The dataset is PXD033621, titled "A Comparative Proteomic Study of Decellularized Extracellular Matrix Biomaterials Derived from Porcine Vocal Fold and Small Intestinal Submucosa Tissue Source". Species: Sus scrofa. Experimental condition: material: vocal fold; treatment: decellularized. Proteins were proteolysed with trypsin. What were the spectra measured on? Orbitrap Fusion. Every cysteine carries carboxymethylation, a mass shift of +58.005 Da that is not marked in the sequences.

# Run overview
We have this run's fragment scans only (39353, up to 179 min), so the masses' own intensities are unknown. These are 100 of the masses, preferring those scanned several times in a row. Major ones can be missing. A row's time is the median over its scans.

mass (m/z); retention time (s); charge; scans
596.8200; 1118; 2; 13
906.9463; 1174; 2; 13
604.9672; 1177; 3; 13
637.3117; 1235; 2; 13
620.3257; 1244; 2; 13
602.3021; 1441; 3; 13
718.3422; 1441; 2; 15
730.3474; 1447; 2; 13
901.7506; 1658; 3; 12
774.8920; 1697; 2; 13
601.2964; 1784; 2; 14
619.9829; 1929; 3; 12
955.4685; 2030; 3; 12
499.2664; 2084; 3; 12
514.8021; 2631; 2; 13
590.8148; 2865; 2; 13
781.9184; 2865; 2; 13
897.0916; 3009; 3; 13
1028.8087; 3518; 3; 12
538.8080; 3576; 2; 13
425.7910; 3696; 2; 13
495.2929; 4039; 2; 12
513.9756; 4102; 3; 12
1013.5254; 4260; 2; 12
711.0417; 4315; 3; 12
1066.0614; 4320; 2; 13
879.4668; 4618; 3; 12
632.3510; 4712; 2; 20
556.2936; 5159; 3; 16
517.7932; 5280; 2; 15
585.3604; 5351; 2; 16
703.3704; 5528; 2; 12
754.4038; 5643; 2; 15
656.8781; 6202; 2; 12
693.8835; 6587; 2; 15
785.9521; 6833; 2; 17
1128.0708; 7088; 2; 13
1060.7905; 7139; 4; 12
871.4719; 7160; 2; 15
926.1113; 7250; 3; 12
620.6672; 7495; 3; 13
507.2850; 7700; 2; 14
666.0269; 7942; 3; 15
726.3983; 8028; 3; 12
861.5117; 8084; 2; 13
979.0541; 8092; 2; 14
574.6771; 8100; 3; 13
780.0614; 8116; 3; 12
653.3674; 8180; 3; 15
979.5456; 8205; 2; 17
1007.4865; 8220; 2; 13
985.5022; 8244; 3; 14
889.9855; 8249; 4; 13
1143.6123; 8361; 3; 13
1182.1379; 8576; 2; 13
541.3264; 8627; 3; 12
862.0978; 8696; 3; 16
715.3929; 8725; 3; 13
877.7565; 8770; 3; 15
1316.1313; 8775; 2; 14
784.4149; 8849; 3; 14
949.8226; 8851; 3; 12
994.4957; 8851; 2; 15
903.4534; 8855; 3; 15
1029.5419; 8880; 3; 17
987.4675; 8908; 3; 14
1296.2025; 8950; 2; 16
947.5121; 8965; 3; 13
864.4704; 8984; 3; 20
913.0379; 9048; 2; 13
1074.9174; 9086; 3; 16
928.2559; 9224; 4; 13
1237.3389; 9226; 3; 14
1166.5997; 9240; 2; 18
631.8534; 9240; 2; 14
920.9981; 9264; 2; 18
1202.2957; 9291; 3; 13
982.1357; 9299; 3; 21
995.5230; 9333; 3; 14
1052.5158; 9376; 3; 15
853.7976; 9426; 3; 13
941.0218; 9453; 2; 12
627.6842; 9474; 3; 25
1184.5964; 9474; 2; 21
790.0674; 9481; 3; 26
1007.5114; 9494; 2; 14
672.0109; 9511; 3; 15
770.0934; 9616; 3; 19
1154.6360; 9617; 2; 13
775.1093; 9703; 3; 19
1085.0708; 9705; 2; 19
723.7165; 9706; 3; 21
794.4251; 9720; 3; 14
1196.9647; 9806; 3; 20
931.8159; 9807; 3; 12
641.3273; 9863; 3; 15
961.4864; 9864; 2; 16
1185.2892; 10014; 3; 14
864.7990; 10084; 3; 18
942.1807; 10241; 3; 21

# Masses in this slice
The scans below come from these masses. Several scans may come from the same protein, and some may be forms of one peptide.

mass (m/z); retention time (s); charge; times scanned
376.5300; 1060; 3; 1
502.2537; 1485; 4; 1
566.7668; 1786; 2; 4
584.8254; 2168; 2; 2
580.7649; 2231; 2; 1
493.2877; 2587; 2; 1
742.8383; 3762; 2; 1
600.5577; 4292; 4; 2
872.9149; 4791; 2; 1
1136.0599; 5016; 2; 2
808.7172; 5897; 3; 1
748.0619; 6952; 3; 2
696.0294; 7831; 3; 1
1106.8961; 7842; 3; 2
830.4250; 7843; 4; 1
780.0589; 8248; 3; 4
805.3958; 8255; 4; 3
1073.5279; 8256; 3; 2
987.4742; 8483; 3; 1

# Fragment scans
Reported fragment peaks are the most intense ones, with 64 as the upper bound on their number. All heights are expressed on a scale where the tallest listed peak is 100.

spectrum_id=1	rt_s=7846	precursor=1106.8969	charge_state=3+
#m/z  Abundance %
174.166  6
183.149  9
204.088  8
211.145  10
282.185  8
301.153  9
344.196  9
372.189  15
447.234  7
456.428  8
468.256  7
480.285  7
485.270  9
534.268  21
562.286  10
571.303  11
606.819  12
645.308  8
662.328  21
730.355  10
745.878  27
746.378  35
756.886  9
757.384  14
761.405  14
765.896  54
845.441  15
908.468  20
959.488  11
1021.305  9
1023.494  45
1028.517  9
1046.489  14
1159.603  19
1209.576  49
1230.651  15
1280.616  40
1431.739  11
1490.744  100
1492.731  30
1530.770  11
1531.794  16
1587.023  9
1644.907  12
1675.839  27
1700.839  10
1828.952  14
Peak assignments: 447.234 = y3 | 534.268 = y4 | 662.328 = y5 | 761.405 = y6 | 908.468 = y7 | 1023.494 = y8 | 1209.576 = y9 | 1280.616 = y10 | 1490.744 = y12 | 745.878 = y12^2 | 1675.839 = y14 | 1531.794 = y28^2 | 372.189 = b3 | 845.441 = b8 | 959.488 = b9 | 1159.603 = b11 | 1230.651 = b12 | 1530.770 = b15 | 765.896 = b15^2 | 1828.952 = b18 | 645.308 = y5-NH3 | 1028.517 = b10-H2O | 571.303 = b11-H2O^2 | 606.819 = b12-H2O^2 | 756.886 = b15-H2O^2 | 757.384 = b15-NH3^2 | 344.196 = a3 | 183.149 = internal PL-CO | 211.145 = internal PL | 282.185 = internal PLA | 301.153 = internal SNV | 730.355 = internal PLAWDF | 746.378 = y12^2 13C
Candidates, best first:
* KQDATSTINSIASNVIGQPLAWDFVQSNWK 99%
Source protein: Aminopeptidase N (ANPEP, P15145)

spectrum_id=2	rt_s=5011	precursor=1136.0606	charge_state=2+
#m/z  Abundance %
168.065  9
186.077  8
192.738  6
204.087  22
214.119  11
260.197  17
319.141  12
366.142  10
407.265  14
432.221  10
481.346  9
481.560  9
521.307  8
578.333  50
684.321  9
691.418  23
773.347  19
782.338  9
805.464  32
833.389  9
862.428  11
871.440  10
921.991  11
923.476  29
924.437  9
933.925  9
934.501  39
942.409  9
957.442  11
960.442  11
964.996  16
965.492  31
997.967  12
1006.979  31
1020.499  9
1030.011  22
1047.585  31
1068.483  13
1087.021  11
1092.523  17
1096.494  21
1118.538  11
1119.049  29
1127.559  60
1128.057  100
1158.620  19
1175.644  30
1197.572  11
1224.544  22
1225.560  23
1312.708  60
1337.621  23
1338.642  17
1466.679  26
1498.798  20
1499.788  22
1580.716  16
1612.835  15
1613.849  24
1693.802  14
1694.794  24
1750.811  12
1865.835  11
Peak assignments: 260.197 = y2 | 407.265 = y3 | 521.307 = y4 | 578.333 = y5 | 691.418 = y6 | 805.464 = y7 | 934.501 = y8 | 1047.585 = y9 | 1175.644 = y10 | 1312.708 = y11 | 1498.798 = y12 | 1612.835 = y13 | 964.996 = y16^2 | 214.119 = b2 | 773.347 = b7 | 1096.494 = b9 | 1224.544 = b10 | 1337.621 = b11 | 1466.679 = b12 | 1580.716 = b13 | 1693.802 = b14 | 1750.811 = b15 | 1158.620 = y10-NH3 | 862.428 = y14-NH3^2 | 1020.499 = y17-H2O^2 | 942.409 = b8-NH3 | 782.338 = b13-NH3^2 | 924.437 = b16-NH3^2 | 997.967 = b17-NH3^2 | 1127.559 = precursor-NH3^2 | 319.141 = internal GNF | 965.492 = y16^2 13C | 1128.057 = precursor-NH3^2 13C | 1613.849 = y13 13C | 1694.794 = b14 13C
Candidates, best first:
* VNESTQNWHQLENIGNFIK 99%
Source protein: Calponin-1 (CNN1, Q08092)

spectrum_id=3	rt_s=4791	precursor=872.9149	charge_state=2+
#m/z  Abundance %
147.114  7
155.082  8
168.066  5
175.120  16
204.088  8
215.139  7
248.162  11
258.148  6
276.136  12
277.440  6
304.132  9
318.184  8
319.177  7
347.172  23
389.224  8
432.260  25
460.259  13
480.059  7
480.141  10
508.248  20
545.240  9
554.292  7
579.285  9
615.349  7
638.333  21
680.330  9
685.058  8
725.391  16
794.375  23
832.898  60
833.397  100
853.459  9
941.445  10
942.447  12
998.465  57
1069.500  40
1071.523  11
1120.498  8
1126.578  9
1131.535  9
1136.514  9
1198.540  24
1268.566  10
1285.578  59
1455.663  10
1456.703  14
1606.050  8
Peak assignments: 147.114 = y1 | 248.162 = y2 | 508.248 = y4 | 579.285 = y5 | 680.330 = y6 | 794.375 = y7 | 941.445 = y8 | 998.465 = y9 | 1069.500 = y10 | 1198.540 = y11 | 1285.578 = y12 | 347.172 = b4 | 460.259 = b5 | 1268.566 = y12-NH3 | 319.177 = a4 | 432.260 = a5 | 258.148 = internal GLS | 276.136 = internal AFG | 318.184 = internal FGL
Candidates, best first:
* AAFGLSEAGFNTACVTK 99%
Source protein: Succinate dehydrogenase [ubiquinone] flavoprotein subunit, mitochondrial (SDHA, Q0QF01)

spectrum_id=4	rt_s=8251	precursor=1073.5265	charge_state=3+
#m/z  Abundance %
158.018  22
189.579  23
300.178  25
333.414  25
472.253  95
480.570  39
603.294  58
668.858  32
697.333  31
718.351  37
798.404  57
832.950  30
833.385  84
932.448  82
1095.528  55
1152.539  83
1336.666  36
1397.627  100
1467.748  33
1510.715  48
Peak assignments: 472.253 = y4 | 603.294 = y5 | 833.385 = y7 | 932.448 = y8 | 1095.528 = y9 | 1152.539 = y10 | 1397.627 = y13 | 1510.715 = y14 | 1336.666 = b14 | 668.858 = b14^2 | 1467.748 = b15 | 798.404 = b16^2
Candidates, best first:
* LAASEAATAITHQAMQILGGMGYVTEMPAER 90%
Source protein: a variant or close relative of Short-chain specific acyl-CoA dehydrogenase, mitochondrial (ACADS, P79273)

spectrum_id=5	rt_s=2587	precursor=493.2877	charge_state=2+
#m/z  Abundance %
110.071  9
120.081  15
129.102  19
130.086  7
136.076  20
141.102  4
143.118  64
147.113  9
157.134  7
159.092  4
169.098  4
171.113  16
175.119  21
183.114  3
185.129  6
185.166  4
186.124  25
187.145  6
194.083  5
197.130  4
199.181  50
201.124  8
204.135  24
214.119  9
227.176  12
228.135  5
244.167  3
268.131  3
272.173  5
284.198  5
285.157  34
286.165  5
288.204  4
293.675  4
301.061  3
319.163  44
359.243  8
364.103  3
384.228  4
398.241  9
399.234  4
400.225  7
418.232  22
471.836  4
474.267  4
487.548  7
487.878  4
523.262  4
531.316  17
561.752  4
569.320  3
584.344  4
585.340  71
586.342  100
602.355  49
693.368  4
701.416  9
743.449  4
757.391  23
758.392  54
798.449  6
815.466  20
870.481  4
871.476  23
Peak assignments: 147.113 = y1 | 204.135 = y2 | 319.163 = y3 | 418.232 = y4 | 531.316 = y5 | 602.355 = y6 | 815.466 = y8 | 171.113 = b2 | 285.157 = b3 | 384.228 = b4 | 129.102 = y1-H2O | 130.086 = y1-NH3 | 186.124 = y2-H2O | 268.131 = b3-NH3 | 143.118 = a2 | 284.198 = internal VAL | 398.241 = internal INVA
Candidates, best first:
* GINVALVN(deam)GK 99%
Source protein: FAM3 metabolism regulating signaling molecule C (FAM3C, A0A8D1VZS5)

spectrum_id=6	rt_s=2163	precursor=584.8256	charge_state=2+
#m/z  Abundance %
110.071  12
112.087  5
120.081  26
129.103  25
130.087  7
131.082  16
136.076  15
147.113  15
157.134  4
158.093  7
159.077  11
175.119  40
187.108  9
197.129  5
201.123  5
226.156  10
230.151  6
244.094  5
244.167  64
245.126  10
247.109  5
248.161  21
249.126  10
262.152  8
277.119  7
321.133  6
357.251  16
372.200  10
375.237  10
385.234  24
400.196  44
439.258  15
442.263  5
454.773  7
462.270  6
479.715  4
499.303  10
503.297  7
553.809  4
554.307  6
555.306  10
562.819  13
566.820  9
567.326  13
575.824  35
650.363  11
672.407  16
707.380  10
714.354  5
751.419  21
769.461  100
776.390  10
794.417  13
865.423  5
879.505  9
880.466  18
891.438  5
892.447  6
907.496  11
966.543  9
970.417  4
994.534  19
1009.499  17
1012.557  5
Peak assignments: 175.119 = y1 | 262.152 = y2 | 375.237 = y3 | 462.270 = y4 | 672.407 = y6 | 769.461 = y7 | 385.234 = y7^2 | 244.094 = b2 | 400.196 = b3 | 707.380 = b6 | 794.417 = b7 | 907.496 = b8 | 994.534 = b9 | 158.093 = y1-NH3 | 245.126 = y2-NH3 | 454.773 = y8-NH3^2 | 372.200 = a3 | 879.505 = a8 | 966.543 = a9 | 575.824 = precursor-H2O^2 | 201.123 = internal LS | 112.087 = R-NH3 immonium
Candidates, best first:
* (fo)-TNRPPLSLSR 80%
* T(fo)NRPPLSLSR 5%
Localization is not certain.
Source protein: Large ribosomal subunit protein eL18 (RPL18, Q95342)

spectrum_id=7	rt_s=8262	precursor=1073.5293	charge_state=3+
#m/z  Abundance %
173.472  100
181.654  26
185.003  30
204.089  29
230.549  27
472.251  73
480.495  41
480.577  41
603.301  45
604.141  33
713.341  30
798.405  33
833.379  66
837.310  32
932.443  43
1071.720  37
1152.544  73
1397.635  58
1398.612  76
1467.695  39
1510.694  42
The same precursor as scan 4 and at about the same time. The peaks in common include scan 4's b16^2, y4, y5, y7, y8, y10, y13 and y14.
Peak assignments: 472.251 = y4 | 603.301 = y5 | 833.379 = y7 | 932.443 = y8 | 1152.544 = y10 | 1397.635 = y13 | 1510.694 = y14 | 798.405 = b16^2
Candidates, best first:
* LAASEAATAITHQAMQILGGMGYVTEMPAER 90%
Source protein: a variant or close relative of Short-chain specific acyl-CoA dehydrogenase, mitochondrial (ACADS, P79273)

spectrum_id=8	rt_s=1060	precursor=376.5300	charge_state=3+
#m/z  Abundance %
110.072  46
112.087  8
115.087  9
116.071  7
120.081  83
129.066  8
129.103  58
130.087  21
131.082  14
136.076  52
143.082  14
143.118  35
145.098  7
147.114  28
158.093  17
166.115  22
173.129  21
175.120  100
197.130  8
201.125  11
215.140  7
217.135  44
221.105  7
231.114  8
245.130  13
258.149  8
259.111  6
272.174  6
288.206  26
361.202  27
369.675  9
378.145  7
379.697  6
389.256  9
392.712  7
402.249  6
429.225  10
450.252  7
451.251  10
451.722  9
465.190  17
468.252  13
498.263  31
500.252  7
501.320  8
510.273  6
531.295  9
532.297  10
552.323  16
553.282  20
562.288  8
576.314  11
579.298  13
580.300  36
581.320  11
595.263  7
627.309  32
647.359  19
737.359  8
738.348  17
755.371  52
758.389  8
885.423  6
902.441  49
Peak assignments: 175.120 = y1 | 361.202 = y2 | 498.263 = y3 | 627.309 = y4 | 755.371 = y5 | 902.441 = y6 | 451.722 = y6^2 | 500.252 = y7^2 | 158.093 = y1-NH3 | 737.359 = y5-H2O | 738.348 = y5-NH3 | 369.675 = y5-NH3^2 | 885.423 = y6-NH3 | 110.072 = H immonium | 112.087 = R-NH3 immonium | 120.081 = F immonium
Candidates, best first:
* KPFQEHWR 99%
Source protein: Succinate dehydrogenase [ubiquinone] flavoprotein subunit, mitochondrial (SDHA, Q0QF01)

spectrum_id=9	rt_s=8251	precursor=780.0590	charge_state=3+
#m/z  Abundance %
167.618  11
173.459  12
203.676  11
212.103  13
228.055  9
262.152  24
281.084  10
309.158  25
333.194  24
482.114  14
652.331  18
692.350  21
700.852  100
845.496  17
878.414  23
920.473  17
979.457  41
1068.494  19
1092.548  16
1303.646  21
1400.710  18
Peak assignments: 333.194 = y2 | 878.414 = y7 | 979.457 = y8 | 1092.548 = y9 | 1303.646 = y11 | 652.331 = y11^2 | 1400.710 = y12 | 700.852 = y12^2 | 920.473 = b8-H2O | 212.103 = internal PN | 309.158 = internal PPN
Candidates, best first:
* FMVQTIFAPPNITDMEAVWK 90%
Source protein: Vesicle-associated membrane protein-associated protein A (VAPA, A0A5G2RB73)

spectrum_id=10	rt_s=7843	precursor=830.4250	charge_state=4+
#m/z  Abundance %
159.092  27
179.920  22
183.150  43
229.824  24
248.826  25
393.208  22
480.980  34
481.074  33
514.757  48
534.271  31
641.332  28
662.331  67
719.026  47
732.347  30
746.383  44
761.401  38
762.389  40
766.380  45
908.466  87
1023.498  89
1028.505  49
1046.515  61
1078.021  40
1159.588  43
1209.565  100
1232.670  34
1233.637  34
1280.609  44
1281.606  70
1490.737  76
Same neutral mass as scan 1, in a different charge state and at about the same time. The peaks in common include scan 1's y4, y5, y6, y7, y8, y9, y10 and y12.
Peak assignments: 534.271 = y4 | 662.331 = y5 | 761.401 = y6 | 908.466 = y7 | 1023.498 = y8 | 1209.565 = y9 | 1280.609 = y10 | 1490.737 = y12 | 732.347 = b7 | 1046.515 = b10 | 1159.588 = b11 | 1028.505 = b10-H2O | 514.757 = b10-H2O^2 | 159.092 = W immonium
Candidates, best first:
* KQDATSTINSIASNVIGQPLAWDFVQSNWK 90%
Source protein: Aminopeptidase N (ANPEP, P15145)

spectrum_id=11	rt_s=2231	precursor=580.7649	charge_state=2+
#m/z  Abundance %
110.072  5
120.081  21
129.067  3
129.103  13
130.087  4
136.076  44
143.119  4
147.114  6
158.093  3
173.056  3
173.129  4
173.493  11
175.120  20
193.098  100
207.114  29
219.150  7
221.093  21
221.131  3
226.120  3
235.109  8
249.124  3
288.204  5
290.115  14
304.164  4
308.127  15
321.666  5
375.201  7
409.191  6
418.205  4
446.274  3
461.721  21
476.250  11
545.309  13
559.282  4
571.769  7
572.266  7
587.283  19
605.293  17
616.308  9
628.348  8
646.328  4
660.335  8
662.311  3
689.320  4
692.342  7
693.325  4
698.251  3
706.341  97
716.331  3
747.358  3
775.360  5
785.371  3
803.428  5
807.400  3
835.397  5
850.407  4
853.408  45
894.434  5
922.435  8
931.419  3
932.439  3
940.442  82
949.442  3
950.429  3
Peak assignments: 175.120 = y1 | 304.164 = y2 | 375.201 = y3 | 476.250 = y4 | 605.293 = y5 | 706.341 = y6 | 853.408 = y7 | 940.442 = y8 | 221.093 = b2 | 308.127 = b3 | 158.093 = y1-NH3 | 587.283 = y5-H2O | 689.320 = y6-NH3 | 835.397 = y7-H2O | 418.205 = y7-H2O^2 | 922.435 = y8-H2O | 461.721 = y8-H2O^2 | 290.115 = b3-H2O | 193.098 = a2 | 207.114 = internal SF-CO | 221.131 = internal FT-CO | 235.109 = internal SF | 249.124 = internal FT | 120.081 = F immonium | 136.076 = Y immonium
Candidates, best first:
* GYSFTT(fo)TAER 85%
* something else 15%
Source protein: Actin, cytoplasmic 1 (ACTB, Q6QAQ1)

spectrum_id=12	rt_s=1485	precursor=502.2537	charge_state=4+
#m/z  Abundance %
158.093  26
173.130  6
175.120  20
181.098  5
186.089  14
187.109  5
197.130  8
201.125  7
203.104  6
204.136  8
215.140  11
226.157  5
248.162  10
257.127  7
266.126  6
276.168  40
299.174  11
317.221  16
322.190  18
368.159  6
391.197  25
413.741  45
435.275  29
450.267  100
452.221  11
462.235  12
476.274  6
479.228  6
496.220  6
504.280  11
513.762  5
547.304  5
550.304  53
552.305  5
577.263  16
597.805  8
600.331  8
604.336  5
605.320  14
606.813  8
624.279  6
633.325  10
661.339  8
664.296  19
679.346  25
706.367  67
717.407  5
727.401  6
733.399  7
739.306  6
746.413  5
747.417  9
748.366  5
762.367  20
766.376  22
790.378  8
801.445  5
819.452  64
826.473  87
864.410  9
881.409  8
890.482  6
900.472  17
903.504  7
Peak assignments: 175.120 = y1 | 276.168 = y2 | 391.197 = y3 | 462.235 = y4 | 577.263 = y5 | 664.296 = y6 | 864.410 = y8 | 819.452 = b8 | 158.093 = y1-NH3 | 479.228 = b5-H2O | 513.762 = b10-NH3^2 | 606.813 = b12-NH3^2 | 547.304 = internal PKPHS
Candidates, best first:
* QDGPVPKPHSVSLSDADTR 90%
Source protein: Vesicle-associated membrane protein-associated protein A (VAPA, A0A5G2RB73)

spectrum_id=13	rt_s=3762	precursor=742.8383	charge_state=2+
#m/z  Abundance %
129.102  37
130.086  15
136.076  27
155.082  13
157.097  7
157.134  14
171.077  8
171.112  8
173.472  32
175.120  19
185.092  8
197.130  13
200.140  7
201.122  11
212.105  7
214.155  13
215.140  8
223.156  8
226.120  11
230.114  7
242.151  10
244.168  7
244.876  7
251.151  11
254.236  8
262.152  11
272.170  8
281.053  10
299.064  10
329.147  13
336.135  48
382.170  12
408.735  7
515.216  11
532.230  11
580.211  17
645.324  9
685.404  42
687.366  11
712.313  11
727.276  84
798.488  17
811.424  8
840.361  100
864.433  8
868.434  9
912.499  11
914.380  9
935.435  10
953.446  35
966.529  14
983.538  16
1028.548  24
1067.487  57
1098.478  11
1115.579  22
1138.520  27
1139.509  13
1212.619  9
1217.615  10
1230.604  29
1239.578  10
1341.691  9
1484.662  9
Peak assignments: 175.120 = y1 | 336.135 = y2 | 580.211 = y4 | 727.276 = y5 | 840.361 = y6 | 953.446 = y7 | 1067.487 = y8 | 1138.520 = y9 | 1239.578 = y10 | 645.324 = b7 | 935.435 = y7-H2O | 329.147 = b4-H2O | 515.216 = b6-NH3
Candidates, best first:
* ASSTANLIFEDCR 99%
Source protein: Short-chain specific acyl-CoA dehydrogenase, mitochondrial (ACADS, P79273)

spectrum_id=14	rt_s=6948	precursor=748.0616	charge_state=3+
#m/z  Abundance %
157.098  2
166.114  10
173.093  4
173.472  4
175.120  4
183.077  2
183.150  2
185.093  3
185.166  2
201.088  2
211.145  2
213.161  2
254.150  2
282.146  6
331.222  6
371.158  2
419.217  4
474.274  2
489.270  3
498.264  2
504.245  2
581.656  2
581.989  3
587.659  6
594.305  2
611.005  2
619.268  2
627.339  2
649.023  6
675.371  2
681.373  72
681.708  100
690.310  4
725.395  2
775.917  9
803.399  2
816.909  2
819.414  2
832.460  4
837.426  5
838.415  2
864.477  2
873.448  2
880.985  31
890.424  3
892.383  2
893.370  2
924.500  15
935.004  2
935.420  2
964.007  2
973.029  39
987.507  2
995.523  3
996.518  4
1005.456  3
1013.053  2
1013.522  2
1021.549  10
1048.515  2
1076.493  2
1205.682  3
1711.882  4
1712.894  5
Peak assignments: 175.120 = y1 | 331.222 = y2 | 166.114 = y2^2 | 837.426 = y6 | 419.217 = y6^2 | 725.395 = y12^2 | 775.917 = y13^2 | 832.460 = y14^2 | 880.985 = y15^2 | 924.500 = y16^2 | 973.029 = y17^2 | 649.023 = y17^3 | 1021.549 = y18^2 | 681.373 = y18^3 | 201.088 = b2 | 819.414 = y6-H2O | 935.420 = y7-NH3 | 1048.515 = y8-NH3 | 183.077 = b2-H2O | 173.093 = a2 | 282.146 = internal PPS | 681.708 = y18^3 13C
Candidates, best first:
* EAPPSPLTSLALLDEYVDRR 99%
Source protein: EMI domain-containing protein (A0A8D1WEG5)

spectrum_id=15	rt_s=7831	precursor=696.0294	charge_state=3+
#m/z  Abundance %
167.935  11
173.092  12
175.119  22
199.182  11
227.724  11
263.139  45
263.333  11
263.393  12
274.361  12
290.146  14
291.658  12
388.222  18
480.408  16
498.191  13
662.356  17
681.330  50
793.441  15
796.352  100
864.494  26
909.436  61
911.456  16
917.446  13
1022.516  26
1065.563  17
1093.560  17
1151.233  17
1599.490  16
Peak assignments: 175.119 = y1 | 290.146 = y2 | 681.330 = y5 | 796.352 = y6 | 909.436 = y7 | 1022.516 = y8 | 1093.560 = y9 | 173.092 = a2 | 263.139 = internal YV
Candidates, best first:
* EAPPSPLTSLALLDEYVDR 90%
Source protein: EMI domain-containing protein (A0A8D1WEG5)

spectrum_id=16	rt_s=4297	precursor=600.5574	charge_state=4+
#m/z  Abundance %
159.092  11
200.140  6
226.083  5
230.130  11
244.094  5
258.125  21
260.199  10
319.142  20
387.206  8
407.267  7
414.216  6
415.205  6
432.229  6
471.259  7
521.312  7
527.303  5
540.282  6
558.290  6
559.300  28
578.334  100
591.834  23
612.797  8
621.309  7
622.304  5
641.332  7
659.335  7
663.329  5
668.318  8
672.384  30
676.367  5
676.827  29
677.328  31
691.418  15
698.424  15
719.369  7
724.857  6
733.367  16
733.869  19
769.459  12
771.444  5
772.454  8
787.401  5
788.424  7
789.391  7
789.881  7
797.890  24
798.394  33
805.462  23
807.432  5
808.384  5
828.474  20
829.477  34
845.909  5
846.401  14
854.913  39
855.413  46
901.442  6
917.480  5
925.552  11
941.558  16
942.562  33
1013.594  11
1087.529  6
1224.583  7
Relative to scan 2, this peptide measures about 128.09 Da heavier. The peaks in common include scan 2's y2, y3, y4, y5, y6 and y7. Shifted by that mass: that scan's b7 to 901.442 (b8 here), b9 to 1224.583 (b10 here).
Peak assignments: 260.199 = y2 | 407.267 = y3 | 521.312 = y4 | 578.334 = y5 | 691.418 = y6 | 805.462 = y7 | 471.259 = b4 | 558.290 = b5 | 659.335 = b6 | 787.401 = b7 | 901.442 = b8 | 1087.529 = b9 | 1224.583 = b10 | 612.797 = b10^2 | 676.827 = b11^2 | 733.367 = b12^2 | 797.890 = b13^2 | 854.913 = b14^2 | 917.480 = y8-NH3 | 540.282 = b5-H2O | 641.332 = b6-H2O | 668.318 = b11-NH3^2 | 724.857 = b12-NH3^2 | 845.909 = b14-H2O^2 | 846.401 = b14-NH3^2 | 226.083 = internal NE-H2O | 244.094 = internal NE | 319.142 = internal GNF | 432.229 = internal IGNF | 159.092 = W immonium | 677.328 = b11^2 13C | 733.869 = b12^2 13C | 798.394 = b13^2 13C | 855.413 = b14^2 13C
Candidates, best first:
* KVNESTQNWHQLENIGNFIK 99%
Source protein: Calponin-1 (CNN1, Q08092)

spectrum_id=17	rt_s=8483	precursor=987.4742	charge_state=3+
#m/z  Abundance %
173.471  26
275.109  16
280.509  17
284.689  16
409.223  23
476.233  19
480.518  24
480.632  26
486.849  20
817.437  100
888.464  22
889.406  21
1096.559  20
Peak assignments: 817.437 = y7 | 409.223 = y7^2 | 888.464 = y8 | 889.406 = b7
Candidates, best first:
* M(ox)QSLVQWGLDSYEYLQNAPPGFFPR isolated at M+1 40%
* MQSLVQW(ox)GLDSYEYLQNAPPGFFPR isolated at M+1 15%
* something else 45%
Localization is not certain.
Source protein: MICOS complex subunit (APOO, A0A8D1MC70), if the peptide is right

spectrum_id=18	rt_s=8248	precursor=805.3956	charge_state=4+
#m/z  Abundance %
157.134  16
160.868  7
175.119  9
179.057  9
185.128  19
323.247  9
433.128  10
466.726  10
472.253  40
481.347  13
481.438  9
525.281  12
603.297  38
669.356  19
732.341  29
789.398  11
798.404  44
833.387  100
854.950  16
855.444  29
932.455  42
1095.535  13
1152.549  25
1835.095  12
The same neutral mass as scan 4, at another charge and at about the same time. The peaks in common include that scan's b16^2, y4, y5, y7, y8, y9 and y10.
Peak assignments: 175.119 = y1 | 472.253 = y4 | 603.297 = y5 | 732.341 = y6 | 833.387 = y7 | 932.455 = y8 | 466.726 = y8^2 | 1095.535 = y9 | 1152.549 = y10 | 185.128 = b2 | 798.404 = b16^2 | 854.950 = b17^2 | 525.281 = b6-H2O | 789.398 = b16-H2O^2 | 157.134 = a2 | 855.444 = b17^2 13C
Candidates, best first:
* LAASEAATAITHQAMQILGGMGYVTEMPAER 90%
Source protein: a variant or close relative of Short-chain specific acyl-CoA dehydrogenase, mitochondrial (ACADS, P79273)

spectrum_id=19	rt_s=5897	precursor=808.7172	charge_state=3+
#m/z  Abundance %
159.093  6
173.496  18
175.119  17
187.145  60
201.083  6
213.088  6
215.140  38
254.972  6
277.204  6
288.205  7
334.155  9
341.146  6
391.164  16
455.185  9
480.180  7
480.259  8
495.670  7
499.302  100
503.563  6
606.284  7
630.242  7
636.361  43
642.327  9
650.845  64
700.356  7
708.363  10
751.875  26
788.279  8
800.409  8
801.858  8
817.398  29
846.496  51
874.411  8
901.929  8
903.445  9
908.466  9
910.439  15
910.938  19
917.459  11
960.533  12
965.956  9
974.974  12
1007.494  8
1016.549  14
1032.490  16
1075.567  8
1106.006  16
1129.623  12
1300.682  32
Peak assignments: 175.119 = y1 | 288.205 = y2 | 499.302 = y4 | 636.361 = y5 | 846.496 = y7 | 960.533 = y8 | 1300.682 = y11 | 650.845 = y11^2 | 708.363 = y12^2 | 751.875 = y13^2 | 817.398 = y14^2 | 910.439 = y15^2 | 215.140 = b2 | 642.327 = y11-NH3^2 | 901.929 = y15-NH3^2 | 965.956 = y16-NH3^2 | 187.145 = a2 | 213.088 = internal DP | 341.146 = internal PEN | 391.164 = internal FDQ | 159.093 = W immonium | 910.938 = y15^2 13C
Candidates, best first:
* TLFDQWMSDPENNPIHPNLR 99%
Source protein: Aminopeptidase N (ANPEP, P15145)

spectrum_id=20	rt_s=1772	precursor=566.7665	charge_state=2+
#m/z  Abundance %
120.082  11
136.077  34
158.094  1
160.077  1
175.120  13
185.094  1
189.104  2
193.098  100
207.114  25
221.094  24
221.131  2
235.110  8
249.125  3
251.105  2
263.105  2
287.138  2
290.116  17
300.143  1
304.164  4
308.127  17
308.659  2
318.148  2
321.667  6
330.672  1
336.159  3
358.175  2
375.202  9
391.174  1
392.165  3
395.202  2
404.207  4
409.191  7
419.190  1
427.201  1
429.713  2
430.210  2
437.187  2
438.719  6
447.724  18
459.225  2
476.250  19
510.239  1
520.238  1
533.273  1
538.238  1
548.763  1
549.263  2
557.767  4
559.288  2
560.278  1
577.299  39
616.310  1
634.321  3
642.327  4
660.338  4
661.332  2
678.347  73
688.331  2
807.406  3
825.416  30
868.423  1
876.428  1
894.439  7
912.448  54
Relative to scan 11, this peptide measures about 28.00 Da lighter. Shared peaks include that scan's b2, b3, y1, y2, y3 and y4. Shifted by that mass: scan 11's y5 to 577.299, y6 to 678.347, y7 to 825.416, y8 to 912.448.
Peak assignments: 175.120 = y1 | 304.164 = y2 | 375.202 = y3 | 476.250 = y4 | 577.299 = y5 | 678.347 = y6 | 825.416 = y7 | 912.448 = y8 | 221.094 = b2 | 308.127 = b3 | 158.094 = y1-NH3 | 287.138 = y2-NH3 | 358.175 = y3-NH3 | 459.225 = y4-NH3 | 559.288 = y5-H2O | 560.278 = y5-NH3 | 660.338 = y6-H2O | 330.672 = y6-H2O^2 | 807.406 = y7-H2O | 404.207 = y7-H2O^2 | 894.439 = y8-H2O | 447.724 = y8-H2O^2 | 290.116 = b3-H2O | 437.187 = b4-H2O | 538.238 = b5-H2O | 193.098 = a2 | 557.767 = precursor-H2O^2 | 207.114 = internal SF-CO | 221.131 = internal FT-CO | 235.110 = internal SF | 249.125 = internal FT | 251.105 = internal YS | 318.148 = internal SFT-H2O | 336.159 = internal SFT | 120.082 = F immonium | 136.077 = Y immonium
Candidates, best first:
* GYSFTTTAER 99%
Source protein: Actin, cytoplasmic 1 (ACTB, Q6QAQ1)

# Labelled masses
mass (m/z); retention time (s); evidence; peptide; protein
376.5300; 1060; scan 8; KPFQEHWR; SDHA
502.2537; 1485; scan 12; QDGPVPKPHSVSLSDADTR; VAPA
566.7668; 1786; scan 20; GYSFTTTAER; ACTB
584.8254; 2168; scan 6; (fo)-TNRPPLSLSR (site uncertain); RPL18
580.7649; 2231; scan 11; GYSFTT(fo)TAER; ACTB
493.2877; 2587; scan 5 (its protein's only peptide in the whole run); GINVALVN(deam)GK; FAM3C (rests on one peptide)
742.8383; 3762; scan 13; ASSTANLIFEDCR; ACADS
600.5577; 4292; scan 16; KVNESTQNWHQLENIGNFIK; CNN1
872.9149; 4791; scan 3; AAFGLSEAGFNTACVTK; SDHA
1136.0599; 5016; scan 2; VNESTQNWHQLENIGNFIK; CNN1
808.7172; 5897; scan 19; TLFDQWMSDPENNPIHPNLR; ANPEP
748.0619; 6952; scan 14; EAPPSPLTSLALLDEYVDRR; EMI domain-containing protein (A0A8D1WEG5)
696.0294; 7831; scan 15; EAPPSPLTSLALLDEYVDR; EMI domain-containing protein (A0A8D1WEG5)
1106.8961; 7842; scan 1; KQDATSTINSIASNVIGQPLAWDFVQSNWK; ANPEP
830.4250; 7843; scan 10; KQDATSTINSIASNVIGQPLAWDFVQSNWK; ANPEP
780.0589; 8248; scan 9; FMVQTIFAPPNITDMEAVWK; VAPA
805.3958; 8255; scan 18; LAASEAATAITHQAMQILGGMGYVTEMPAER; a variant or close relative of ACADS
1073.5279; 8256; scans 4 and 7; LAASEAATAITHQAMQILGGMGYVTEMPAER; a variant or close relative of ACADS
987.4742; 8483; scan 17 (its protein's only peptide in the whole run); M(ox)QSLVQWGLDSYEYLQNAPPGFFPR isolated at M+1 (only a guess); APOO, if the peptide is right (rests on one peptide)

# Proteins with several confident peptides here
- Scans 1, 10 and 19: 2 peptides of Aminopeptidase N (ANPEP, P15145). These scans cover residues 771-790 and 853-882 of its 963 residues.
- Scans 2 and 16: 2 peptides of Calponin-1 (CNN1, Q08092). These scans cover residues 74-93 of its 297 residues.
- Scans 3 and 8: 2 peptides of Succinate dehydrogenase [ubiquinone] flavoprotein subunit, mitochondrial (SDHA, Q0QF01). These scans cover residues 76-92 and 616-623 of its 664 residues.
- Scans 4, 7, 13 and 18: 2 peptides of Short-chain specific acyl-CoA dehydrogenase, mitochondrial (ACADS, P79273) or of its close relatives.
- Scans 9 and 12: 2 peptides of Vesicle-associated membrane protein-associated protein A (VAPA, A0A5G2RB73). These scans cover residues 95-114 and 200-218 of its 303 residues.
- Scans 14 and 15: 2 peptides of EMI domain-containing protein (A0A8D1WEG5). These scans cover residues 288-307 of its 766 residues.